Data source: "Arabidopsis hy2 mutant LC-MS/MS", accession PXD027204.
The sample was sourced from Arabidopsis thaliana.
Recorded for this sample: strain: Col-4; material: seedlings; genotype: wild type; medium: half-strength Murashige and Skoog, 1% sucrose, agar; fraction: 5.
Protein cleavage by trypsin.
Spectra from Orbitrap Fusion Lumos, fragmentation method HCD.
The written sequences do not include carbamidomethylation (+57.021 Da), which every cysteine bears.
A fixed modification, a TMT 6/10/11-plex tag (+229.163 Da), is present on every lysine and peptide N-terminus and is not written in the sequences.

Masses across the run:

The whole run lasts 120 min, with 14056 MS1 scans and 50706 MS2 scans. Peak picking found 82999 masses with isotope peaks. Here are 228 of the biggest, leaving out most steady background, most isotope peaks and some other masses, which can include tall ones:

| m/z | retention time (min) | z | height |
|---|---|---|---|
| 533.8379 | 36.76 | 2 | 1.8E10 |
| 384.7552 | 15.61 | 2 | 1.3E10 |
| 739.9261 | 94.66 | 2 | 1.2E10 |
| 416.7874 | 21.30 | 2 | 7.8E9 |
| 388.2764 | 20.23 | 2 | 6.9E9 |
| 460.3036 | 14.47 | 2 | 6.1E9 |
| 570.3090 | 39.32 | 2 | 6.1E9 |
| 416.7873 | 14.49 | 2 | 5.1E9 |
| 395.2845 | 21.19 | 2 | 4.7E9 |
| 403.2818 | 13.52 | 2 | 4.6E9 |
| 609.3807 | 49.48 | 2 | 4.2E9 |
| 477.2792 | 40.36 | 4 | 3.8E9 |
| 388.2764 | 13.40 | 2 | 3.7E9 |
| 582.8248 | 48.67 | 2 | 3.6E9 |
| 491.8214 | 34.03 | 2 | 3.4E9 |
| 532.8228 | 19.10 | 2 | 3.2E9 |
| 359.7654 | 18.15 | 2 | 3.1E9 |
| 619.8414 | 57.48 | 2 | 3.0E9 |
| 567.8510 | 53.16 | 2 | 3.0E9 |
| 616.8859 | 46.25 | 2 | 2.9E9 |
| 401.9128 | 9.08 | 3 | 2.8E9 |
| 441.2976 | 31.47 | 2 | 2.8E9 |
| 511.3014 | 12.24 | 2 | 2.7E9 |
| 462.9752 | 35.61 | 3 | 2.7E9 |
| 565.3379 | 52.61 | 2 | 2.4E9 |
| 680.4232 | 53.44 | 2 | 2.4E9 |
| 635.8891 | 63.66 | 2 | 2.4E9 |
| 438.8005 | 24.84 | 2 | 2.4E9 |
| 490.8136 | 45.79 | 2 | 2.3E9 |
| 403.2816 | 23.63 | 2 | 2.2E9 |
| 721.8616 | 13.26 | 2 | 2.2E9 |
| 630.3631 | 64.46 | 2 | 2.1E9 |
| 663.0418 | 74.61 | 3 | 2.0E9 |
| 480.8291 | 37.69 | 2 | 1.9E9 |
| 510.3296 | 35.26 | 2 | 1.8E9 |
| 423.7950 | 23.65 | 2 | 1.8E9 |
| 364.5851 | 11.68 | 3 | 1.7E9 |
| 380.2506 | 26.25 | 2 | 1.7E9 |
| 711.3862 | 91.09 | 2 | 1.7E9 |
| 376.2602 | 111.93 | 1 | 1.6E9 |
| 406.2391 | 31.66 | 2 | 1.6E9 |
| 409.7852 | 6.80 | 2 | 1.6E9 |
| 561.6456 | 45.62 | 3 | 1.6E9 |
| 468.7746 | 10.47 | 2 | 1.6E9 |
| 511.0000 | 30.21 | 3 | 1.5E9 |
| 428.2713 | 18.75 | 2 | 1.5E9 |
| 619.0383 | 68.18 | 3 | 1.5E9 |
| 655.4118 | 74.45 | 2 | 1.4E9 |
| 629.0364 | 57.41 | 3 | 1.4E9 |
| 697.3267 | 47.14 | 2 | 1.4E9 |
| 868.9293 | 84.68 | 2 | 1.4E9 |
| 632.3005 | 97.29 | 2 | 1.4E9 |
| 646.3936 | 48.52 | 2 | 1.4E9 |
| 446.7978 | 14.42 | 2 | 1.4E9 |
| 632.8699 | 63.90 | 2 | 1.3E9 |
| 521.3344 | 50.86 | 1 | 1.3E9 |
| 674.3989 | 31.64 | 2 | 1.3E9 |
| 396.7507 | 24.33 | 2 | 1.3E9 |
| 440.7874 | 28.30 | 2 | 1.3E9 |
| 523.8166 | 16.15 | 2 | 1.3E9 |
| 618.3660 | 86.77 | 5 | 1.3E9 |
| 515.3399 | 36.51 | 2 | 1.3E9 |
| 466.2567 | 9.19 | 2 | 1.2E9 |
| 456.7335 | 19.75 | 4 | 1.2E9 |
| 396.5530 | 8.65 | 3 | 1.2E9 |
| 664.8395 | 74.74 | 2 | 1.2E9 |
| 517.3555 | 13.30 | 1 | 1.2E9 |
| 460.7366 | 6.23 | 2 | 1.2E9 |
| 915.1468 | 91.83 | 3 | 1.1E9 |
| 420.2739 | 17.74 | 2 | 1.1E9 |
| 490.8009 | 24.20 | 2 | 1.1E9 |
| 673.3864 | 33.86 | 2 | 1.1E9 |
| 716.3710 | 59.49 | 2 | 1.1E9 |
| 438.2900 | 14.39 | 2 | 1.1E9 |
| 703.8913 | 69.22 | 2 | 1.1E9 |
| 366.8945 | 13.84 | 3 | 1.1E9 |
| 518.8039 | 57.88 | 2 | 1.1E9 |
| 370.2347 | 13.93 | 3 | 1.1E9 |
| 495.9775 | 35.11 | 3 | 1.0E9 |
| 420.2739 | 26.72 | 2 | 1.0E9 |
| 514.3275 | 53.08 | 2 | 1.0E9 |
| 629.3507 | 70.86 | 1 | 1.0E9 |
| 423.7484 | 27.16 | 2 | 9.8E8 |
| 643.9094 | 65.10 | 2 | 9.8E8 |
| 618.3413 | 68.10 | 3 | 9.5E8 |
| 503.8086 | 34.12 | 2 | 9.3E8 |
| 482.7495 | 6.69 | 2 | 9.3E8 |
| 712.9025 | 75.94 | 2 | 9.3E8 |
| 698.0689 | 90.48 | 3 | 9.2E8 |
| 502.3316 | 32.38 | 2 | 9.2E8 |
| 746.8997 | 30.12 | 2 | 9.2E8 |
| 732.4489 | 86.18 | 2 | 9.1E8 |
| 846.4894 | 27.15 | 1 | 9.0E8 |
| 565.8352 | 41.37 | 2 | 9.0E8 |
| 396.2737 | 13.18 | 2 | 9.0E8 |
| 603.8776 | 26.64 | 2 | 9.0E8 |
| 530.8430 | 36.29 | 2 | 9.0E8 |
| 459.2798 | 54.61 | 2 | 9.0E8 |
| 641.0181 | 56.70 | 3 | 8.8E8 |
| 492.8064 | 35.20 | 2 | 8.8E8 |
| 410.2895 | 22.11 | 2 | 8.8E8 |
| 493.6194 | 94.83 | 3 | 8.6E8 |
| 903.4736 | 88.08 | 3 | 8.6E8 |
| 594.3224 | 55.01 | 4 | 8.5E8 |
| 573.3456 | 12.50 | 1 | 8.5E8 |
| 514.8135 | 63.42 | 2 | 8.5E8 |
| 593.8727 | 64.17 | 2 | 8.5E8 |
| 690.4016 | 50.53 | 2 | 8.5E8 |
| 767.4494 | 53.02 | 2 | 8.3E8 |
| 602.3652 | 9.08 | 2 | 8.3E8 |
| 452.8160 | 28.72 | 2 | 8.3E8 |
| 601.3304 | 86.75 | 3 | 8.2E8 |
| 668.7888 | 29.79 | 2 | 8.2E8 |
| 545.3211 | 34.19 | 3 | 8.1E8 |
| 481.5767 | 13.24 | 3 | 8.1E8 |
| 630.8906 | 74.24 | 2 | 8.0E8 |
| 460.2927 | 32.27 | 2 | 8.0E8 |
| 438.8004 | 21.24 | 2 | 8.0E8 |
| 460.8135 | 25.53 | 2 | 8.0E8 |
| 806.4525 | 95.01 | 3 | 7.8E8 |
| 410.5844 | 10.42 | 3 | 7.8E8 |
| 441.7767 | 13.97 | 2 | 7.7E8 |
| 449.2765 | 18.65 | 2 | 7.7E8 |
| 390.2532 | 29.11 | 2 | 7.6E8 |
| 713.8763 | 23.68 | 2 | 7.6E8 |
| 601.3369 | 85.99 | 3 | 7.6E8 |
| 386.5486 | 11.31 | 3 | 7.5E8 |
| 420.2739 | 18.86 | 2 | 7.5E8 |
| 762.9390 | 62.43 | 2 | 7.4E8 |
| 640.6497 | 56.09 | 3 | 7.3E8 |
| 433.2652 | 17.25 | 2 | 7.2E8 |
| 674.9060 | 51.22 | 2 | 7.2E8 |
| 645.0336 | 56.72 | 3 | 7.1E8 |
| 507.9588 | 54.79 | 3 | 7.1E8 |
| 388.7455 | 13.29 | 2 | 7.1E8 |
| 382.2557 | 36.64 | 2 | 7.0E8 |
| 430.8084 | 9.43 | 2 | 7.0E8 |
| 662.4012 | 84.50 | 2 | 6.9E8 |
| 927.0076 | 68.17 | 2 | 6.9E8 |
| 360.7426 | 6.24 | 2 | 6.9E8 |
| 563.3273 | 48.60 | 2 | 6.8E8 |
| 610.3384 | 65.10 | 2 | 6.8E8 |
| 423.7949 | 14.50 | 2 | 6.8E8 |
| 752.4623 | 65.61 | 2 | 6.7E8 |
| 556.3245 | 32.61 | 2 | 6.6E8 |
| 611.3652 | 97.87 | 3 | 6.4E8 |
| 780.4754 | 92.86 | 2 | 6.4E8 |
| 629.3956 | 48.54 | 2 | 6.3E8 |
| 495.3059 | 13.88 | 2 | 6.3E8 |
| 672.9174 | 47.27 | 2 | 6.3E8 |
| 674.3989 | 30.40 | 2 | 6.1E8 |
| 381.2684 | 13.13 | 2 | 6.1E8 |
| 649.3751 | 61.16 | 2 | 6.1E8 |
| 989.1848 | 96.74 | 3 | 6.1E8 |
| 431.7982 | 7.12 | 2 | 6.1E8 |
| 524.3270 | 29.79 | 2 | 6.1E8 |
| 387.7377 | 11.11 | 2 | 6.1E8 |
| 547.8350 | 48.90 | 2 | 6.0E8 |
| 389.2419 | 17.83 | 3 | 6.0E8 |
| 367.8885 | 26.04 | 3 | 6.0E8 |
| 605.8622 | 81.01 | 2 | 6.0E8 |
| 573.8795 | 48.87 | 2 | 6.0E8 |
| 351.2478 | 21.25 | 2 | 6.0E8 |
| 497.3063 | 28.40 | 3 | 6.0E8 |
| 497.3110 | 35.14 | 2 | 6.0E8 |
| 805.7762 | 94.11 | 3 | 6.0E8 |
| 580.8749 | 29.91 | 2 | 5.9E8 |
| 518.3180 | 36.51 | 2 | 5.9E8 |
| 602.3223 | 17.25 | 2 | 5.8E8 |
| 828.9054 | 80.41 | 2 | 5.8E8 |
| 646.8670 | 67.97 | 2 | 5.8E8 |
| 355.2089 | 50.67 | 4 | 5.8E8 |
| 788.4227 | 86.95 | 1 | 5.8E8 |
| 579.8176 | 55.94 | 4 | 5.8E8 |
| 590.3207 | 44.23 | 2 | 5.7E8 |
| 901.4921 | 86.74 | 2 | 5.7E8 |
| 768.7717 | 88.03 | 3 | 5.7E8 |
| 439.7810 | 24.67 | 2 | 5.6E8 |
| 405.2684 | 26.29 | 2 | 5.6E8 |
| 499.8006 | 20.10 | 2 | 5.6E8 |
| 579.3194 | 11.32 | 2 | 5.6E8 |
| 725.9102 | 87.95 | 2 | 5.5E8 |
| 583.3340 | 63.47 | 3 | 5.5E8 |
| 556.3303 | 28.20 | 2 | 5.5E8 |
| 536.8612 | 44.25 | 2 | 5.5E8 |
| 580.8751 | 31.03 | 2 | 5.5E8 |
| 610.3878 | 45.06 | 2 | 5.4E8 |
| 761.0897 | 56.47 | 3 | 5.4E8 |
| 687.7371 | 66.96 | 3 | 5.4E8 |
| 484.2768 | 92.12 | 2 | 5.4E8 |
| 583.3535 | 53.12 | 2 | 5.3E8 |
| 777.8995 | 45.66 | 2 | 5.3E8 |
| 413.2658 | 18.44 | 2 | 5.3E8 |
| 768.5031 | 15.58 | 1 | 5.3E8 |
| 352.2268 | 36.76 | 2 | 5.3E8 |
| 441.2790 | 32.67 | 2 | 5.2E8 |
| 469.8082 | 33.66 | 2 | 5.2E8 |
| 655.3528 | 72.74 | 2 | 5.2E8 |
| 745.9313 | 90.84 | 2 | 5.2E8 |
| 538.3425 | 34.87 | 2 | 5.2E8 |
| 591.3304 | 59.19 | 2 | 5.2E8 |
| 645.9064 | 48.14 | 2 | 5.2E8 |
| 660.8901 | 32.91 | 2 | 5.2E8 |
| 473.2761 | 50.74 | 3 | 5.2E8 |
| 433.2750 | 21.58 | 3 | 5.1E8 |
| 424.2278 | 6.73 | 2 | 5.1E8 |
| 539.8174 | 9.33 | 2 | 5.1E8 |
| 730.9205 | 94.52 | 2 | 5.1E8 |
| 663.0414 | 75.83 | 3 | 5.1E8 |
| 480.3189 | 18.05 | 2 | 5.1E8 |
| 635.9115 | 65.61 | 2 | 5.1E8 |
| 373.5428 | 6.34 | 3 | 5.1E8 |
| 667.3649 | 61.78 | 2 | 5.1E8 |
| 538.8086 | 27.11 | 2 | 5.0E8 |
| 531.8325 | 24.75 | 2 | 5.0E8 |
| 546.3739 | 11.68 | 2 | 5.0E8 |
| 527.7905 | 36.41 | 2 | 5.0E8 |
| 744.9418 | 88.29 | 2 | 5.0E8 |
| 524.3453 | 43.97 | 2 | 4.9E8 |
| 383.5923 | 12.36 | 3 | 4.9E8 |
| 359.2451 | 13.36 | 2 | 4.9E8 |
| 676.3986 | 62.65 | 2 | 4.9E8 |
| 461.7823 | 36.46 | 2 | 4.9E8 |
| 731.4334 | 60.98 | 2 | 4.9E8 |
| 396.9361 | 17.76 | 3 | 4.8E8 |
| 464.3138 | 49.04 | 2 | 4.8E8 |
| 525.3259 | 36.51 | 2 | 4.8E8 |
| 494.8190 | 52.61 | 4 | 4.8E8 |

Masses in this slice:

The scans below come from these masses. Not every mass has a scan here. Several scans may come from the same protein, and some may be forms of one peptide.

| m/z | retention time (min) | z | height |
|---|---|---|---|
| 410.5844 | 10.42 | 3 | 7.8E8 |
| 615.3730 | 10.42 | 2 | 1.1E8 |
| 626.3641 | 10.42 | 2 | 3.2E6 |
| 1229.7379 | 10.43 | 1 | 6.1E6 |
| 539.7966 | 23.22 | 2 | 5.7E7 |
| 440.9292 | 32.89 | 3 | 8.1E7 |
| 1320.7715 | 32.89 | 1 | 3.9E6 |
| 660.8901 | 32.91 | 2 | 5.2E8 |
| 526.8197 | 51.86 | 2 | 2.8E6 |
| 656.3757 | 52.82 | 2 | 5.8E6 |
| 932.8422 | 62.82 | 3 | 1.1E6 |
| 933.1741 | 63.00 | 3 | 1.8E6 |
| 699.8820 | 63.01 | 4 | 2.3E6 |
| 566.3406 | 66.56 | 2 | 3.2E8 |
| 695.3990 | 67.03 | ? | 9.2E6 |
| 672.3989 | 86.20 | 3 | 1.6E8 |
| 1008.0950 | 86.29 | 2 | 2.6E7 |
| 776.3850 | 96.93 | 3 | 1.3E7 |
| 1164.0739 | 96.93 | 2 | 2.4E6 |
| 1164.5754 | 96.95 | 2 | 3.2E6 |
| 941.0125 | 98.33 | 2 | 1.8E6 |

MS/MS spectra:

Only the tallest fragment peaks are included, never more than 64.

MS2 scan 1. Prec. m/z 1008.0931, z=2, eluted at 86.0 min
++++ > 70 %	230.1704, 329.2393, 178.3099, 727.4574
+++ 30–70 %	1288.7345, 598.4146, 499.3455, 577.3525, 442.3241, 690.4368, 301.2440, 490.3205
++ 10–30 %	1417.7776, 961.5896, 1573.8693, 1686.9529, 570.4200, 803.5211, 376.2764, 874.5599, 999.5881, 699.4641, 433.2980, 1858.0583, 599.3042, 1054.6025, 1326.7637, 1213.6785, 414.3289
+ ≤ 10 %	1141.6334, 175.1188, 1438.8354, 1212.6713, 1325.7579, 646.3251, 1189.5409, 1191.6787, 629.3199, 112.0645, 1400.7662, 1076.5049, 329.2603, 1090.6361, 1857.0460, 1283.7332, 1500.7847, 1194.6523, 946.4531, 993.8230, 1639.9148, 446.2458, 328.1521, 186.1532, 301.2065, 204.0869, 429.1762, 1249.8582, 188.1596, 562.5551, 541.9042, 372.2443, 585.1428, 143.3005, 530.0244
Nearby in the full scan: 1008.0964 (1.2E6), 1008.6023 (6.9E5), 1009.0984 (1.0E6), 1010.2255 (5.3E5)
Assigned peaks: 230.1704: cleaved tag, 329.2393: b1, 727.4574: b5, 1288.7345: y11, 598.4146: b4, 499.3455: b3, 577.3525: y4, 442.3241: b2, 690.4368: y5, 301.2440: a1, 490.3205: y3, 1417.7776: y12, 961.5896: y8, 1573.8693: y14, 1686.9529: y15, 570.4200: a4, 803.5211: y6, 376.2764: y1, 874.5599: y7, 999.5881: precursor-NH3(2+), 699.4641: a5, 433.2980: y2, 599.3042: PTESAI internal, 1054.6025: b8, 1326.7637: b11 isotope, 1213.6785: b10 isotope, 414.3289: a2, 1141.6334: b9, 1438.8354: b12, 1212.6713: b10, 1325.7579: b11, 1191.6787: y10, 1090.6361: y9, 1194.6523: b10-H2O, 1639.9148: b15, 328.1521: EPT internal
Ranking:
1. VIGVEPTESAILSGGK	99%

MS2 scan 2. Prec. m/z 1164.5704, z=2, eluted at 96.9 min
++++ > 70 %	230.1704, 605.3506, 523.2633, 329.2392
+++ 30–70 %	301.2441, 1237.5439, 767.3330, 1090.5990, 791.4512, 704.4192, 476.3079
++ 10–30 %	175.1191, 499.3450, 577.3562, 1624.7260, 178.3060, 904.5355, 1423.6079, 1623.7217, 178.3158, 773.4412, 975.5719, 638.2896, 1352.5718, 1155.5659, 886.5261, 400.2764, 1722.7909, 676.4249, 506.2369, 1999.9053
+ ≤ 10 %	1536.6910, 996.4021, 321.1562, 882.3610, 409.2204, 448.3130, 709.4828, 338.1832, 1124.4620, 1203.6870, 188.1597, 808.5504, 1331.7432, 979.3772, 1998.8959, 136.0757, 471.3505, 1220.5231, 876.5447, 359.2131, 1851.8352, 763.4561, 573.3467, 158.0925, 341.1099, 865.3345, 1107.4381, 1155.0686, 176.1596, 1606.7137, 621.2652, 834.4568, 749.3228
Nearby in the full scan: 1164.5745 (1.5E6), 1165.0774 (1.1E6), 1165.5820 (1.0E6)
Assigned peaks: 230.1704: cleaved tag, 605.3506: b3, 523.2633: y4, 329.2392: b1, 301.2441: a1, 1237.5439: y10, 767.3330: y6, 1090.5990: b8, 791.4512: b5, 704.4192: b4, 476.3079: b2, 175.1191: y1, 577.3562: a3, 1624.7260: y14 isotope, 904.5355: b6, 1423.6079: y12, 1623.7217: y14, 773.4412: b5-H2O, 975.5719: b7, 638.2896: y5, 1352.5718: y11, 1155.5659: precursor-NH3(2+), 886.5261: b6-H2O, 1722.7909: y15, 676.4249: a4, 506.2369: y4-NH3, 1999.9053: y17 isotope, 1536.6910: y13, 996.4021: y8, 321.1562: y2-NH3, 882.3610: y7, 409.2204: y3, 448.3130: a2, 338.1832: y2, 1124.4620: y9, 1203.6870: b9, 1331.7432: b10, 979.3772: y8-NH3, 1998.8959: y17, 136.0757: imm. Y, 1220.5231: y10-NH3, 876.5447: a6, 1851.8352: y16, 763.4561: a5, 158.0925: y1-NH3, 865.3345: y7-NH3, 1107.4381: y9-NH3, 1155.0686: precursor-H2O(2+), 1606.7137: y14-NH3, 621.2652: y5-NH3, 749.3228: y6-H2O
Ranking:
1. VFEVSLADLQNDEDNAYR picked at isotope +1	99%

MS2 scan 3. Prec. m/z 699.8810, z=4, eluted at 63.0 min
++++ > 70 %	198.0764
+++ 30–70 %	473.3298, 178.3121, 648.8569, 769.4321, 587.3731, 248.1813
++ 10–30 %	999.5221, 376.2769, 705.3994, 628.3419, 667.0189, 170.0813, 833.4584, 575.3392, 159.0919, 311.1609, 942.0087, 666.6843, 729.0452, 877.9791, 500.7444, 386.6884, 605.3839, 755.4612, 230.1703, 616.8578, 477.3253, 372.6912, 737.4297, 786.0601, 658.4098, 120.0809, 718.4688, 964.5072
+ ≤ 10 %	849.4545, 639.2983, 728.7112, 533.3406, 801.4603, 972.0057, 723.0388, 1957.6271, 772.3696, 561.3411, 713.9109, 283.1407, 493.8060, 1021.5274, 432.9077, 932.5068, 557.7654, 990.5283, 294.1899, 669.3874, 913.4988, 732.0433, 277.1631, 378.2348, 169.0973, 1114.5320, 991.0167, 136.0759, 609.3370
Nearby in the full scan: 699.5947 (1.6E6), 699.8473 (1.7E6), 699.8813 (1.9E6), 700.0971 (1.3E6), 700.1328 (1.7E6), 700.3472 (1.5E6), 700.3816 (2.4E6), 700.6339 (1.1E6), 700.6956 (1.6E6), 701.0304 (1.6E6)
Assigned peaks: 473.3298: y2, 648.8569: b7(2+), 769.4321: b9(2+), 587.3731: y3, 376.2769: y1, 705.3994: b8(2+), 833.4584: b10(2+), 575.3392: b6(2+), 755.4612: y5, 230.1703: cleaved tag, 658.4098: y4, 120.0809: imm. F, 964.5072: b12(2+), 283.1407: NPA internal, 493.8060: b5(2+), 1021.5274: b13(2+), 294.1899: y3(2+), 378.2348: y5(2+), 136.0759: imm. Y
Ranking:
1. KTPNSYM[Oxidation]LQQFDNPANPK	99%

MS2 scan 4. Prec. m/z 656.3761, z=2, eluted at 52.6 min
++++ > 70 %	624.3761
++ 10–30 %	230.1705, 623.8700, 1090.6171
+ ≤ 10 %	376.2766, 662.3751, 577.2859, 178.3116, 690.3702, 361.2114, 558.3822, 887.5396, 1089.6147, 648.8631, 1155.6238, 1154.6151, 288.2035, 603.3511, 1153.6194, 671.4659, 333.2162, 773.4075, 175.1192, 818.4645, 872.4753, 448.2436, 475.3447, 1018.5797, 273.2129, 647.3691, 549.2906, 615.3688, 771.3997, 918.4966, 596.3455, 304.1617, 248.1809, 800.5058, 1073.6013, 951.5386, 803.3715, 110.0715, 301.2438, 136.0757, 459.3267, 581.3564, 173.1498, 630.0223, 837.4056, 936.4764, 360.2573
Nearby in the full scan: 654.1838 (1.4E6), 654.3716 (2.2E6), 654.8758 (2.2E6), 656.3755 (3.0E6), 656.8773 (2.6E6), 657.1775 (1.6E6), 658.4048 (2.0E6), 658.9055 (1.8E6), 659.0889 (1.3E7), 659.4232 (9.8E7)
Assigned peaks: 624.3761: precursor-CH4SO(2+), 230.1705: cleaved tag, 376.2766: y1, 662.3751: a4, 577.2859: b3, 690.3702: b4, 361.2114: b1, 558.3822: y3-CH4SO, 887.5396: y6-CH4SO, 671.4659: y4-CH4SO, 333.2162: a1, 773.4075: b5-CH4SO, 872.4753: b6-CH4SO, 448.2436: b2, 475.3447: y2, 647.3691: precursor-H2O(2+), 549.2906: a3, 800.5058: y5-CH4SO, 951.5386: y6, 837.4056: b5, 936.4764: b6
Ranking:
1. MSEIM[Oxidation]VK	99%

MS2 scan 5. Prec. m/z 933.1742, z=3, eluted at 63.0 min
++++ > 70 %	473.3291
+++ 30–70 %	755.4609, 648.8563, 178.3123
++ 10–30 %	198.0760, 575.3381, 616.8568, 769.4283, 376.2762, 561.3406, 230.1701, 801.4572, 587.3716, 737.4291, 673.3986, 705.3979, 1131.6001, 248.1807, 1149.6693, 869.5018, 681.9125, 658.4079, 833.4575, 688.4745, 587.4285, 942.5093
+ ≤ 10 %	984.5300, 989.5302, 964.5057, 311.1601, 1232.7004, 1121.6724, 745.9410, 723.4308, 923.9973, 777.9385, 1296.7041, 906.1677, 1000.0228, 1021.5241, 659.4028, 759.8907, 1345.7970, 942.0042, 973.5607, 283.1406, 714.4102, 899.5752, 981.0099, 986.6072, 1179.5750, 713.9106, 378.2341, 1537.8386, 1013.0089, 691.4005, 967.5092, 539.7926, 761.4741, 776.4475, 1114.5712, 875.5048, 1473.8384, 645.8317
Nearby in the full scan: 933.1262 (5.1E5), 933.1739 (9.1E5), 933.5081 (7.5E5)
Assigned peaks: 473.3291: y2, 755.4609: y5, 648.8563: b7(2+), 575.3381: b6(2+), 769.4283: b9(2+), 376.2762: y1, 230.1701: cleaved tag, 587.3716: y3, 705.3979: b8(2+), 1131.6001: y8, 1149.6693: b6, 869.5018: y6, 658.4079: y4, 833.4575: b10(2+), 688.4745: b2, 587.4285: b1, 984.5300: y7, 964.5057: b12(2+), 1232.7004: b7-CH4SO, 1121.6724: a6, 1296.7041: b7, 1021.5241: b13(2+), 1345.7970: b8-CH4SO, 283.1406: NPA internal, 899.5752: b4, 986.6072: b5, 378.2341: y5(2+), 1537.8386: b9, 1013.0089: b13-NH3(2+), 967.5092: y7-NH3, 1114.5712: y8-NH3, 1473.8384: b9-CH4SO
Ranking:
1. KTPNSYM[Oxidation]LQQFDNPANPK picked at isotope +1	99%

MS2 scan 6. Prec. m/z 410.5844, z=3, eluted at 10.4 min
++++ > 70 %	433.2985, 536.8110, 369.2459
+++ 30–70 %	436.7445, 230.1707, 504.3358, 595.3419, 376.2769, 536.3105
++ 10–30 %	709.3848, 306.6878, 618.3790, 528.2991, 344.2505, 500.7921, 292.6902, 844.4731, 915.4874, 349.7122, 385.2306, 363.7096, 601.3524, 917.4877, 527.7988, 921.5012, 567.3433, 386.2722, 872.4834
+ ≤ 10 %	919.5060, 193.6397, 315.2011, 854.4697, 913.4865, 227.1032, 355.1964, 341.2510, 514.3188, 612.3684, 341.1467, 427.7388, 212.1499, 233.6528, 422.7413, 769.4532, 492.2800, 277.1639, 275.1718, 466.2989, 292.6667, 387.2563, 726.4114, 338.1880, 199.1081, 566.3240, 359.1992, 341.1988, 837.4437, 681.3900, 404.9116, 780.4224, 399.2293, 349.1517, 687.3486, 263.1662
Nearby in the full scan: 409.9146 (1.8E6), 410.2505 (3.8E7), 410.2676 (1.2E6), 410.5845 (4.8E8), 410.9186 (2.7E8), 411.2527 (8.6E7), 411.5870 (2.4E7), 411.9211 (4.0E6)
Assigned peaks: 433.2985: y2, 230.1707: cleaved tag, 504.3358: y3, 595.3419: b3-NH3, 376.2769: y1, 709.3848: b4-NH3, 306.6878: b3(2+), 618.3790: y4, 844.4731: y6, 363.7096: b4(2+), 601.3524: y4-NH3, 386.2722: b1, 193.6397: b1(2+), 854.4697: b6, 227.1032: PE internal, 355.1964: b4-NH3(2+), 612.3684: b3, 341.1467: PEN internal, 427.7388: b6(2+), 233.6528: b2-NH3(2+), 422.7413: y6(2+), 466.2989: b2-NH3, 726.4114: b4, 199.1081: PE-CO internal, 837.4437: b6-NH3, 404.9116: precursor-NH3(3+), 780.4224: b5-NH3, 399.2293: b5(2+)
Ranking:
1. RPENAGK	99%

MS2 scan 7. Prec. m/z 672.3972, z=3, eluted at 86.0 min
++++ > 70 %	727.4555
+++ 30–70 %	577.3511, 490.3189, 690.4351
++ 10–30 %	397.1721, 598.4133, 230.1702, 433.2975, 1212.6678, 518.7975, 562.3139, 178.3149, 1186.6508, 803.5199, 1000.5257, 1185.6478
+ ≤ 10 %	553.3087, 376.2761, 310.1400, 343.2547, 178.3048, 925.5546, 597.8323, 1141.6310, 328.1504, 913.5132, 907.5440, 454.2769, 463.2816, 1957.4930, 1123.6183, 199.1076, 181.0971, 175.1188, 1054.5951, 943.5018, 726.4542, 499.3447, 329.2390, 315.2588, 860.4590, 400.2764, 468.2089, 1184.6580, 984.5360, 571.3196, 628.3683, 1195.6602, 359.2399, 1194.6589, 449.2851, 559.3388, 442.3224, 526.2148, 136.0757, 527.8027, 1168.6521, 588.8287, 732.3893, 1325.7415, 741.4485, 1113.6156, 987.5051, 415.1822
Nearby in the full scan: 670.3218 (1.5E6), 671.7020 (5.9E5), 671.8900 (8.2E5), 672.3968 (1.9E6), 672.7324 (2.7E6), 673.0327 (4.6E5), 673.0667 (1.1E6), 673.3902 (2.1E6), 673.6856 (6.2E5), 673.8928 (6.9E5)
Same neutral mass as scan 1, at another charge and at about the same time. Recurring here: that scan's b10, b11, y1, y2, y3, y4, y5 and y6.
Assigned peaks: 727.4555: b5, 577.3511: y4, 490.3189: y3, 690.4351: y5, 598.4133: b4, 230.1702: cleaved tag, 433.2975: y2, 1212.6678: b10, 803.5199: y6, 376.2761: y1, 310.1400: EPT-H2O internal, 925.5546: b7, 1141.6310: b9, 328.1504: EPT internal, 907.5440: b7-H2O, 1123.6183: b9-H2O, 199.1076: PT internal, 181.0971: PT-H2O internal, 1054.5951: b8, 499.3447: b3, 329.2390: b1, 1195.6602: b10-H2O isotope, 1194.6589: b10-H2O, 559.3388: y4-H2O, 442.3224: b2, 1325.7415: b11, 415.1822: PTES internal
Ranking:
1. VIGVEPTESAILSGGK	99%

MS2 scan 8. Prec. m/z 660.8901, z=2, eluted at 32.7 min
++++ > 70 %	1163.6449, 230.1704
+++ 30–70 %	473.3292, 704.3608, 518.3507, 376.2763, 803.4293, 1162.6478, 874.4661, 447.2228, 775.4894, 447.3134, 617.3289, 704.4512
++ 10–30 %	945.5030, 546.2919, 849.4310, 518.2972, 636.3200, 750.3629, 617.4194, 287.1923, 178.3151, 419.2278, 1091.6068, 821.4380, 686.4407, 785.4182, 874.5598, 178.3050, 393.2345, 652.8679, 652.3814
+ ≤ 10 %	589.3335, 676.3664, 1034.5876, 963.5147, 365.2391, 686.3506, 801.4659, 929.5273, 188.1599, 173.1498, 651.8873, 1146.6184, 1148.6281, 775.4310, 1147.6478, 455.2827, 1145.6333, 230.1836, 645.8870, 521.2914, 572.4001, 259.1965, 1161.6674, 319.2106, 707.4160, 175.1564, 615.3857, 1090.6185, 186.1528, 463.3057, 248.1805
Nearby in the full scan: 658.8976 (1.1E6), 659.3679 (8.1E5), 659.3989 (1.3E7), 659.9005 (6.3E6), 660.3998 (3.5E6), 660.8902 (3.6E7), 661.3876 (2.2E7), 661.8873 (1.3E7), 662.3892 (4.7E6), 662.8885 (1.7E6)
Assigned peaks: 230.1704: cleaved tag, 704.3608: b5, 518.3507: y3, 376.2763: y1, 803.4293: b6, 874.4661: b7, 447.2228: b2, 775.4894: y6, 447.3134: y2, 617.3289: b4, 704.4512: y5, 945.5030: b8, 546.2919: b3, 518.2972: a3, 617.4194: y4, 287.1923: b1, 419.2278: a2, 686.4407: y5-H2O, 785.4182: b6-H2O, 874.5598: y7, 652.3814: precursor-NH3(2+), 589.3335: a4, 676.3664: a5, 1034.5876: y8, 686.3506: b5-H2O, 651.8873: precursor-H2O(2+), 775.4310: a6, 259.1965: a1
Ranking:
1. GCVASVAAK	99%
Probable second peptide in the scan: YQDNVPK/2 at m/z 661.38, with 473.3292: y2, 521.2914: b2, 572.4001: y3, 636.3200: b3, 750.3629: b4, 801.4659: y5, 849.4310: b5, 929.5273: y6

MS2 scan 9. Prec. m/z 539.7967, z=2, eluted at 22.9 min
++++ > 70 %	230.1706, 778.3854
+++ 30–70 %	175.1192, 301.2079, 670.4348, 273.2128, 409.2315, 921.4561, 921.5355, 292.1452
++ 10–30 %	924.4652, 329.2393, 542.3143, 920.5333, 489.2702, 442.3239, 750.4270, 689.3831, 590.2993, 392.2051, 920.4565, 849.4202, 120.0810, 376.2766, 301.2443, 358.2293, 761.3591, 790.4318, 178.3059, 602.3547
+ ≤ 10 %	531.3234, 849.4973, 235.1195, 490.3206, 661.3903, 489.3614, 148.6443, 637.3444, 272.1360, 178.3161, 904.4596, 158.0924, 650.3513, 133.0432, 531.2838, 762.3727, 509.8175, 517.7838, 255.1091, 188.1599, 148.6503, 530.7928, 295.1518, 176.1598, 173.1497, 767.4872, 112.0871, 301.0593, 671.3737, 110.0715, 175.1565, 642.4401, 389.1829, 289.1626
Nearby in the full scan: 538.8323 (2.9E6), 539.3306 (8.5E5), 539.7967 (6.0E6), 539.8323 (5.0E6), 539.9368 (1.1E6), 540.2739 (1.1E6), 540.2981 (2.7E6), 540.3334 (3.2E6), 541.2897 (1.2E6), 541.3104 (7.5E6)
Assigned peaks: 230.1706: cleaved tag, 778.3854: y7, 175.1192: y1, 301.2079: b1, 273.2128: a1, 542.3143: b4, 689.3831: b5, 120.0810: imm. F, 761.3591: y7-NH3, 790.4318: b6, 661.3903: a5, 272.1360: y2-NH3, 158.0924: y1-NH3, 531.2838: precursor-NH3(2+), 530.7928: precursor-H2O(2+), 112.0871: imm. R-NH3, 671.3737: b5-H2O, 389.1829: PGSF internal, 289.1626: y2
Ranking:
1. APGSFTNR	99%

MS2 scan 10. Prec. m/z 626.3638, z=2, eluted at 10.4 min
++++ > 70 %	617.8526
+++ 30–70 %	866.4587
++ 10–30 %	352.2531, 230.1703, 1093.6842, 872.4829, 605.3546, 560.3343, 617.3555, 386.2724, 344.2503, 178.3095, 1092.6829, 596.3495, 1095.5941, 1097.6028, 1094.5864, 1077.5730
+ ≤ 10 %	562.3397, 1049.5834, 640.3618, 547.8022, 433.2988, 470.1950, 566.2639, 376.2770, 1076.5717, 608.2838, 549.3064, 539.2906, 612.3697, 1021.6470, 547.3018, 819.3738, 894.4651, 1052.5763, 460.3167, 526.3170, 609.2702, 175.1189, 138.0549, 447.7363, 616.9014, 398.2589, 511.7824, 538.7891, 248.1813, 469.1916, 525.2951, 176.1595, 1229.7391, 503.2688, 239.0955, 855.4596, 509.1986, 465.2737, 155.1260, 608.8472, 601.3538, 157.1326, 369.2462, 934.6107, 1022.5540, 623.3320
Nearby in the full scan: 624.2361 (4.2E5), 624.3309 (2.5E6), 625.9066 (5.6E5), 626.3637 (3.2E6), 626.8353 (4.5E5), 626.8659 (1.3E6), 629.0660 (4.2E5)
Assigned peaks: no assignments
Ranking: unassigned

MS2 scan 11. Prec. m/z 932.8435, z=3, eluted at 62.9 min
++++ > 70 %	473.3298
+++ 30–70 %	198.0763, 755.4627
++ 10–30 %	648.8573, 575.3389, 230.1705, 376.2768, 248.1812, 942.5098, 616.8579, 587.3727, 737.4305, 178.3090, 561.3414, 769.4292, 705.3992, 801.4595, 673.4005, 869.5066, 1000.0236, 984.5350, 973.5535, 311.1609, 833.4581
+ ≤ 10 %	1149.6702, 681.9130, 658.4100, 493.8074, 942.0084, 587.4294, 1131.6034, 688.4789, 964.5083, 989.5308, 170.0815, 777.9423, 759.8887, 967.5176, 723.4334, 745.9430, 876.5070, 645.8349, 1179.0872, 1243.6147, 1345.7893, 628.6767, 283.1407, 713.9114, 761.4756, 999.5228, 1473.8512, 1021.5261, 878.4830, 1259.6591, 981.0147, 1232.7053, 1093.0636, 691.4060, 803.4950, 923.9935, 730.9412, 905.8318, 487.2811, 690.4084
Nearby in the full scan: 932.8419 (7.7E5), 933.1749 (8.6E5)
Same neutral mass as scan 3, at another charge and at about the same time. Recurring here: that scan's b10(2+), b12(2+), b13(2+), y1, y2, y3, y4 and y5.
Assigned peaks: 473.3298: y2, 755.4627: y5, 648.8573: b7(2+), 575.3389: b6(2+), 230.1705: cleaved tag, 376.2768: y1, 587.3727: y3, 769.4292: b9(2+), 705.3992: b8(2+), 869.5066: y6, 984.5350: y7, 833.4581: b10(2+), 1149.6702: b6, 658.4100: y4, 493.8074: b5(2+), 587.4294: b1, 1131.6034: y8, 688.4789: b2, 964.5083: b12(2+), 1345.7893: b8-CH4SO, 283.1407: NPA internal, 1473.8512: b9-CH4SO, 1021.5261: b13(2+), 1259.6591: y9, 1232.7053: b7-CH4SO
Ranking:
1. KTPNSYM[Oxidation]LQQFDNPANPK	90%

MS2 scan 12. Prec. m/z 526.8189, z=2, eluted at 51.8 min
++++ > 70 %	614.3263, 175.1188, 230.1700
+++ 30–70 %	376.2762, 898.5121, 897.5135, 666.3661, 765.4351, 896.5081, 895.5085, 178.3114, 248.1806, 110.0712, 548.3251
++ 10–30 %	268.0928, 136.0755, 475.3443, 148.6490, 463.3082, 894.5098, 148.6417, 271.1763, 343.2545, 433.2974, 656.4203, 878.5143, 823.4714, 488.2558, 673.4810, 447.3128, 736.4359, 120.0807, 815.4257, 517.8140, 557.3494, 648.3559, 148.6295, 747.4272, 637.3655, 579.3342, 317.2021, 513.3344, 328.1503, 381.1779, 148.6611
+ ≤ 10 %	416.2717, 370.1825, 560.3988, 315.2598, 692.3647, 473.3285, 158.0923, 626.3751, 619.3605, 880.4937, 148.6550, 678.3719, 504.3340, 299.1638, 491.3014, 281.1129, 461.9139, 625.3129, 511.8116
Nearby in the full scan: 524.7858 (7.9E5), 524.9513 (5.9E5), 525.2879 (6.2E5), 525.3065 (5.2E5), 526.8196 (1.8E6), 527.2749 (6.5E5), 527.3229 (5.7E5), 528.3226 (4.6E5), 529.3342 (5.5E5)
Assigned peaks: 175.1188: y1, 230.1700: cleaved tag, 666.3661: b4, 765.4351: b5, 136.0755: imm. Y, 271.1763: y2-NH3, 878.5143: b6, 736.4359: y6, 517.8140: precursor-H2O(2+), 648.3559: b4-H2O, 747.4272: b5-H2O, 637.3655: y5, 579.3342: b3, 317.2021: b1, 416.2717: b2, 158.0923: y1-NH3, 619.3605: y5-H2O
Ranking:
1. SVYSVLR	99%

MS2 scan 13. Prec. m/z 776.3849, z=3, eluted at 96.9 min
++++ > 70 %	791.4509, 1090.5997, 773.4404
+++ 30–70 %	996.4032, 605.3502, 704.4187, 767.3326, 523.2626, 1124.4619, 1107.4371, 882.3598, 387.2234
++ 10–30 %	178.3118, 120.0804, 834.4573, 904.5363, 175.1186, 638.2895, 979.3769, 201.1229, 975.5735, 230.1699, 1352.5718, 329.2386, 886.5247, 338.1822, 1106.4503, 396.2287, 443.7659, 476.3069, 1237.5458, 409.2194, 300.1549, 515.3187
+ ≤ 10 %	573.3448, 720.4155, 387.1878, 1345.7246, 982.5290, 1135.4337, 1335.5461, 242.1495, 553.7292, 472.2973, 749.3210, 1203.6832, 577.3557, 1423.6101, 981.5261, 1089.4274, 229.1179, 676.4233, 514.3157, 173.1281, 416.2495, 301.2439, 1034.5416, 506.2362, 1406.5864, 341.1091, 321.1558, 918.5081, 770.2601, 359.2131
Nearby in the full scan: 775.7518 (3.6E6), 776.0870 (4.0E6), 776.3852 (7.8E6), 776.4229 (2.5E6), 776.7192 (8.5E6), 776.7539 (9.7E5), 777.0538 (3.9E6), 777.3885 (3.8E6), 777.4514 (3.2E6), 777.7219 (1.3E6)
Assigned peaks: 791.4509: b5, 1090.5997: b8, 773.4404: b5-H2O, 996.4032: y8, 605.3502: b3, 704.4187: b4, 767.3326: y6, 523.2626: y4, 1124.4619: y9, 1107.4371: y9-NH3, 882.3598: y7, 120.0804: imm. F, 904.5363: b6, 175.1186: y1, 638.2895: y5, 979.3769: y8-NH3, 201.1229: SL internal, 975.5735: b7, 230.1699: cleaved tag, 1352.5718: y11, 329.2386: b1, 886.5247: b6-H2O, 338.1822: y2, 1106.4503: y9-H2O, 476.3069: b2, 1237.5458: y10, 409.2194: y3, 300.1549: LAD internal, 387.1878: SLAD internal, 1335.5461: y11-NH3, 242.1495: LQ internal, 553.7292: y9-H2O(2+), 749.3210: y6-H2O, 1203.6832: b9, 577.3557: a3, 1423.6101: y12, 229.1179: EV internal, 676.4233: a4, 173.1281: SL-CO internal, 301.2439: a1, 506.2362: y4-NH3, 1406.5864: y12-NH3, 321.1558: y2-NH3
Ranking:
1. VFEVSLADLQNDEDNAYR	99%
Probable second peptide in the scan: EITFNFPTIDKLDGQE/3 at m/z 775.75, with 472.2973: b2, 573.3448: b3, 720.4155: b4, 834.4573: b5, 918.5081: y6, 981.5261: b6

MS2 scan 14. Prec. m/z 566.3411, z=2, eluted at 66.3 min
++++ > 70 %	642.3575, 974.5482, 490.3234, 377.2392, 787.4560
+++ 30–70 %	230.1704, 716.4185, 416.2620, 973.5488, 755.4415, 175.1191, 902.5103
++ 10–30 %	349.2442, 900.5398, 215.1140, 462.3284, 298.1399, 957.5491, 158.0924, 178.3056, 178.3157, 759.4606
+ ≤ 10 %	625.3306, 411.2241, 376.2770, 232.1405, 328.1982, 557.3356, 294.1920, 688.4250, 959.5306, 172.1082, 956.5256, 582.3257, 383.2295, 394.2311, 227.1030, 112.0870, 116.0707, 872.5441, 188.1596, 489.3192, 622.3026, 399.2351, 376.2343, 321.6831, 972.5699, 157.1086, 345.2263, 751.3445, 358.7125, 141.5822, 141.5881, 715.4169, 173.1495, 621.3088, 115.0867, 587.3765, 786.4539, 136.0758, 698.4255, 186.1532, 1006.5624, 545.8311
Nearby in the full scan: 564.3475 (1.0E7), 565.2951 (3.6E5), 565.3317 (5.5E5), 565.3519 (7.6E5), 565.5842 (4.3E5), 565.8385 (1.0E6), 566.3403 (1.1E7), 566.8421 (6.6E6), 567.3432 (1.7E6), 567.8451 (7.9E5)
Assigned peaks: 642.3575: y6, 490.3234: b2, 377.2392: b1, 787.4560: b5, 230.1704: cleaved tag, 716.4185: b4, 416.2620: y4, 755.4415: y7, 175.1191: y1, 349.2442: a1, 900.5398: b6, 215.1140: y2-NH3, 462.3284: a2, 298.1399: PEA internal, 158.0924: y1-NH3, 759.4606: a5, 625.3306: y6-NH3, 411.2241: IPEA internal, 232.1405: y2, 328.1982: y3-NH3, 557.3356: precursor-H2O(2+), 688.4250: a4, 227.1030: PE internal, 112.0870: imm. R-NH3, 872.5441: a6, 399.2351: y4-NH3, 321.6831: y6(2+), 157.1086: y1-H2O, 345.2263: y3, 587.3765: b3
Ranking:
1. FIPEAIGR	99%

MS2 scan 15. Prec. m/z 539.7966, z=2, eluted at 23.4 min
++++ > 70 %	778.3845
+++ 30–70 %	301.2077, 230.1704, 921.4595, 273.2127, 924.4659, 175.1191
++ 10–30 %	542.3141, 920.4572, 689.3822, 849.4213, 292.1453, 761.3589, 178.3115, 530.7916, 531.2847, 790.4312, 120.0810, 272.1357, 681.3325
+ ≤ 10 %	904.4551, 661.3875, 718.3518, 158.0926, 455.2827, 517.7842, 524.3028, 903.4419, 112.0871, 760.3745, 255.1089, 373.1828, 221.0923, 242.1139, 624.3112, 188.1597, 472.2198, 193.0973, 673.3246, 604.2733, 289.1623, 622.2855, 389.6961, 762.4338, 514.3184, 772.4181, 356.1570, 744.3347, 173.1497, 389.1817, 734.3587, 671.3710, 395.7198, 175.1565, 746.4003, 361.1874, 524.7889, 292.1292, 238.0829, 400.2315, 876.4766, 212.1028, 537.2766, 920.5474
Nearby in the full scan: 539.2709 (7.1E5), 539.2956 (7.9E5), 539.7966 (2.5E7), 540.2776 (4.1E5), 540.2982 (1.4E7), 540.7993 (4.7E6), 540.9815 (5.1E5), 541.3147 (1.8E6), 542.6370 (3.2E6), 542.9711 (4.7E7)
The same precursor as scan 9. Shared peaks include that scan's b1, b4, b5, b6, y1, y2 and y7.
Assigned peaks: 778.3845: y7, 301.2077: b1, 230.1704: cleaved tag, 273.2127: a1, 175.1191: y1, 542.3141: b4, 689.3822: b5, 761.3589: y7-NH3, 530.7916: precursor-H2O(2+), 531.2847: precursor-NH3(2+), 790.4312: b6, 120.0810: imm. F, 272.1357: y2-NH3, 681.3325: y6, 661.3875: a5, 158.0926: y1-NH3, 455.2827: b3, 524.3028: b4-H2O, 112.0871: imm. R-NH3, 760.3745: y7-H2O, 373.1828: y3-NH3, 242.1139: PGS internal, 624.3112: y5, 604.2733: PGSFTN internal, 289.1623: y2, 389.6961: y7(2+), 762.4338: a6, 514.3184: a4, 772.4181: b6-H2O, 389.1817: PGSF internal, 671.3710: b5-H2O, 292.1292: GSF internal, 537.2766: y4
Ranking:
1. APGSFTNR	99%

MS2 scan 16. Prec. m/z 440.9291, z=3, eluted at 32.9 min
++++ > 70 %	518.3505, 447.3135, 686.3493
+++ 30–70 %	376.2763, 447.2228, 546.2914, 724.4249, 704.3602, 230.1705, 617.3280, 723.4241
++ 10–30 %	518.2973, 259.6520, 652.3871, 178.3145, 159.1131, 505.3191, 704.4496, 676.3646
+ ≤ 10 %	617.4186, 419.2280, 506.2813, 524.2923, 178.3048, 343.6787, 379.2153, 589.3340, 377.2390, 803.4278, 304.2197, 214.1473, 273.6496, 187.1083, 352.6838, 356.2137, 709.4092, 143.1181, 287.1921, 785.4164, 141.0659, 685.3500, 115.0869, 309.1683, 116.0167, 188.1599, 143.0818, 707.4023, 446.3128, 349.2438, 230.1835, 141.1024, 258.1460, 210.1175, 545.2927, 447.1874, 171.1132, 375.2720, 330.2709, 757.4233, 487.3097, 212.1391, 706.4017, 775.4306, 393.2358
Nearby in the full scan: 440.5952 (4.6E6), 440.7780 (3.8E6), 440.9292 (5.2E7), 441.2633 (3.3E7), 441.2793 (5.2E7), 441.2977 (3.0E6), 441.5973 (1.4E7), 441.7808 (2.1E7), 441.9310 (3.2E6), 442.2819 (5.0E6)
Same neutral mass as scan 8, in a different charge state and at about the same time. The peaks in common include that scan's b4, b5, b6, y1, y2, y3, y4 and y5.
Assigned peaks: 518.3505: y3, 447.3135: y2, 686.3493: b5-H2O, 376.2763: y1, 447.2228: b2, 546.2914: b3, 704.3602: b5, 230.1705: cleaved tag, 617.3280: b4, 518.2973: a3, 159.1131: SV-CO internal, 704.4496: y5, 676.3646: a5, 617.4186: y4, 419.2280: a2, 589.3340: a4, 803.4278: b6, 187.1083: SV internal, 143.1181: VA-CO internal, 287.1921: b1, 785.4164: b6-H2O, 115.0869: AA-CO internal, 143.0818: AA internal, 258.1460: VAS internal, 171.1132: VA internal, 775.4306: a6
Ranking:
1. GCVASVAAK	99%

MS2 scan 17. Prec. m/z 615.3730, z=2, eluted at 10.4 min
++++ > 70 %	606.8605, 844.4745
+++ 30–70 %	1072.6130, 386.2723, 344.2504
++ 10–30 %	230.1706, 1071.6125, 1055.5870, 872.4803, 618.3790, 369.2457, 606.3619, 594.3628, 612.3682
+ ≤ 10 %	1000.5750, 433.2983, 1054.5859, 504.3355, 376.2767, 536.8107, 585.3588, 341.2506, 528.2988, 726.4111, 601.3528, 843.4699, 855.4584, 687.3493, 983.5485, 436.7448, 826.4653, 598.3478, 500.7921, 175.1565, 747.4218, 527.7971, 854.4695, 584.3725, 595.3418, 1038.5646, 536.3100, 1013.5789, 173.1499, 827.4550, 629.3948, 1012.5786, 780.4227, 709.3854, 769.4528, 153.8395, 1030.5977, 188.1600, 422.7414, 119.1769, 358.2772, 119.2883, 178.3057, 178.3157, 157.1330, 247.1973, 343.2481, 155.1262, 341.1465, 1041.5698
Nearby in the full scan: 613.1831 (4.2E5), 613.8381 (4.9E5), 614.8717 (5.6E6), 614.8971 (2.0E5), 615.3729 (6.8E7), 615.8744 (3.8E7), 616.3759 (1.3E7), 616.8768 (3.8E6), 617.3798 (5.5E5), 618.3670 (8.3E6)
Same neutral mass as scan 6, in a different charge state and at about the same time. Shared peaks include that scan's b4, b6, y1, y2, y3, y4, y6 and y6(2+).
Assigned peaks: 606.8605: precursor-NH3(2+), 844.4745: y6, 386.2723: b1, 230.1706: cleaved tag, 618.3790: y4, 606.3619: precursor-H2O(2+), 594.3628: b3-H2O, 612.3682: b3, 433.2983: y2, 504.3355: y3, 376.2767: y1, 726.4111: b4, 601.3528: y4-NH3, 826.4653: y6-H2O, 747.4218: y5, 854.4695: b6, 584.3725: a3, 595.3418: b3-NH3, 827.4550: y6-NH3, 780.4227: b5-NH3, 709.3854: b4-NH3, 422.7414: y6(2+), 358.2772: a1, 341.1465: PEN internal
Ranking:
1. RPENAGK	99%

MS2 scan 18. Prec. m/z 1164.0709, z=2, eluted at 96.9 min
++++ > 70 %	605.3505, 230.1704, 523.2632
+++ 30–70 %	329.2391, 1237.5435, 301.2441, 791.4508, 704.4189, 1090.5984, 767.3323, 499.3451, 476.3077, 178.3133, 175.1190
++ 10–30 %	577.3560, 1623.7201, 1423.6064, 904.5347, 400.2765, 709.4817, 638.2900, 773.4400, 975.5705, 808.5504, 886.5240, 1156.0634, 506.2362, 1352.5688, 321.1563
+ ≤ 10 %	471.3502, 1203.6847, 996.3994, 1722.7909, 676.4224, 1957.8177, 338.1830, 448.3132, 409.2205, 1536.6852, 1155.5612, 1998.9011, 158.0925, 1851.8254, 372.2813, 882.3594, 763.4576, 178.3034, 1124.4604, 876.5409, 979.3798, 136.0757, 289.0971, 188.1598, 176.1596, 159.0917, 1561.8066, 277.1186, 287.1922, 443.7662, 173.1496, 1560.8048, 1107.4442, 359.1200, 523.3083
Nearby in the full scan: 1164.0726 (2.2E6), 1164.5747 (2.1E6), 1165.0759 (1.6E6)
Same neutral mass as scan 13, at another charge and at about the same time. Recurring here: that scan's y5, y6, y7, y8, y9, y10, y11 and y12.
Assigned peaks: 605.3505: b3, 230.1704: cleaved tag, 523.2632: y4, 329.2391: b1, 1237.5435: y10, 301.2441: a1, 791.4508: b5, 704.4189: b4, 1090.5984: b8, 767.3323: y6, 476.3077: b2, 175.1190: y1, 577.3560: a3, 1623.7201: y14, 1423.6064: y12, 904.5347: b6, 638.2900: y5, 773.4400: b5-H2O, 975.5705: b7, 886.5240: b6-H2O, 1156.0634: precursor-NH3(2+) isotope, 506.2362: y4-NH3, 1352.5688: y11, 321.1563: y2-NH3, 1203.6847: b9, 996.3994: y8, 1722.7909: y15, 676.4224: a4, 338.1830: y2, 448.3132: a2, 409.2205: y3, 1536.6852: y13, 1155.5612: precursor-NH3(2+), 1998.9011: y17, 158.0925: y1-NH3, 1851.8254: y16, 882.3594: y7, 763.4576: a5, 1124.4604: y9, 876.5409: a6, 979.3798: y8-NH3, 136.0757: imm. Y, 1561.8066: b12 isotope, 277.1186: FE internal, 1560.8048: b12, 1107.4442: y9-NH3, 359.1200: NDE internal
Ranking:
1. VFEVSLADLQNDEDNAYR	99%

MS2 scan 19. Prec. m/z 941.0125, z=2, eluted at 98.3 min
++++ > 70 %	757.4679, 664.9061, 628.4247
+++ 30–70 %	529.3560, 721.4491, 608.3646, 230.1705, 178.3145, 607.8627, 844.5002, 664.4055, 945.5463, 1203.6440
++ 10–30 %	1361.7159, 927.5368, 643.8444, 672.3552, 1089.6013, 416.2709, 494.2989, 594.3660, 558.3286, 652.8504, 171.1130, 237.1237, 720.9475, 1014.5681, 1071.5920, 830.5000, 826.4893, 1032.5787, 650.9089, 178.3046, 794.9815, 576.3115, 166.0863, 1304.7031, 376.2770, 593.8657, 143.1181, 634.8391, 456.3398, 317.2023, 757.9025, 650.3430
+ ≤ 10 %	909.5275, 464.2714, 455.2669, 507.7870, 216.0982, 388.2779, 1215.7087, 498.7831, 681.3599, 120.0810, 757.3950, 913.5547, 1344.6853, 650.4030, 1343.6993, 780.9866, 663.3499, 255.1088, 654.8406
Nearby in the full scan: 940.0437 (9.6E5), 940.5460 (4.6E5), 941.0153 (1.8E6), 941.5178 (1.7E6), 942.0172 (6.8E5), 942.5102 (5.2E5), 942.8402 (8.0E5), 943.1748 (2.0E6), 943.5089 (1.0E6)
Assigned peaks: 757.4679: b5, 628.4247: b4, 529.3560: b3, 230.1705: cleaved tag, 844.5002: b6, 945.5463: b7, 1203.6440: b10, 1361.7159: b12, 927.5368: b7-H2O, 1089.6013: b9, 416.2709: b2, 171.1130: GI internal, 237.1237: y2, 1014.5681: b8-H2O, 1071.5920: b9-H2O, 826.4893: b6-H2O, 1032.5787: b8, 166.0863: y1, 1304.7031: b11, 143.1181: GI-CO internal, 317.2023: b1, 216.0982: NT internal, 388.2779: a2, 120.0810: imm. F, 1344.6853: b12-NH3, 1343.6993: b12-H2O
Ranking:
1. SVLVESTSGNTGIGLAF	99%

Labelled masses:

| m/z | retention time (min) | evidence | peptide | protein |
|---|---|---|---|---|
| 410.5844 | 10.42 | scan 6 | RPENAGK | OASB (or a close relative) |
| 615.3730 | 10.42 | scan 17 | RPENAGK | OASB (or a close relative) |
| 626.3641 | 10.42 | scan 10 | unassigned | - |
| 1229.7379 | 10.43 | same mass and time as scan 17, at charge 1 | RPENAGK | OASB (or a close relative) |
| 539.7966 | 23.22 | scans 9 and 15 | APGSFTNR | RPS3AB |
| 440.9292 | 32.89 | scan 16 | GCVASVAAK | OASB |
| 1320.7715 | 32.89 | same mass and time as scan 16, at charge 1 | GCVASVAAK | OASB |
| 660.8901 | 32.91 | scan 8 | GCVASVAAK | OASB |
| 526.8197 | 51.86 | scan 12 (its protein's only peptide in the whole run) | SVYSVLR | At5g03610 (rests on one peptide) |
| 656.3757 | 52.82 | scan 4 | MSEIM[Oxidation]VK | RPS3AB |
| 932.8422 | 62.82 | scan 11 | KTPNSYM[Oxidation]LQQFDNPANPK | OASB |
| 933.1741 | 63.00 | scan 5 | KTPNSYM[Oxidation]LQQFDNPANPK picked at isotope +1 | OASB |
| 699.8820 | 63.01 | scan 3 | KTPNSYM[Oxidation]LQQFDNPANPK | OASB |
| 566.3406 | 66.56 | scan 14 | FIPEAIGR | RPS3AB (or a close relative) |
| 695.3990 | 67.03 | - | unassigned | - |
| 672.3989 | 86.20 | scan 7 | VIGVEPTESAILSGGK | OASB |
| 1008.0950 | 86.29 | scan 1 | VIGVEPTESAILSGGK | OASB |
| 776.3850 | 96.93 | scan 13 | VFEVSLADLQNDEDNAYR | RPS3AB |
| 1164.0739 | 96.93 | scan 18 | VFEVSLADLQNDEDNAYR | RPS3AB |
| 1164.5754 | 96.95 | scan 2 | VFEVSLADLQNDEDNAYR picked at isotope +1 | RPS3AB |
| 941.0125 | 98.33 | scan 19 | SVLVESTSGNTGIGLAF | OASB |

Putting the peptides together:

- Scans 1, 3, 5, 6, 7, 8, 11, 16, 17 and 19: 5 peptides of Cysteine synthase, chloroplastic/chromoplastic (OASB, P47999). These scans cover residues 97-105, 138-154, 208-225, 272-287 and 353-359 of its 392 residues. 1 of the peptides could also come from a close relative.
- Scans 2, 4, 9, 13, 14, 15 and 18: 4 peptides of Small ribosomal subunit protein eS1y (RPS3AB, Q42262). These scans cover residues 34-41, 65-82, 168-174 and 188-195 of its 262 residues. 1 of the peptides could also come from a close relative.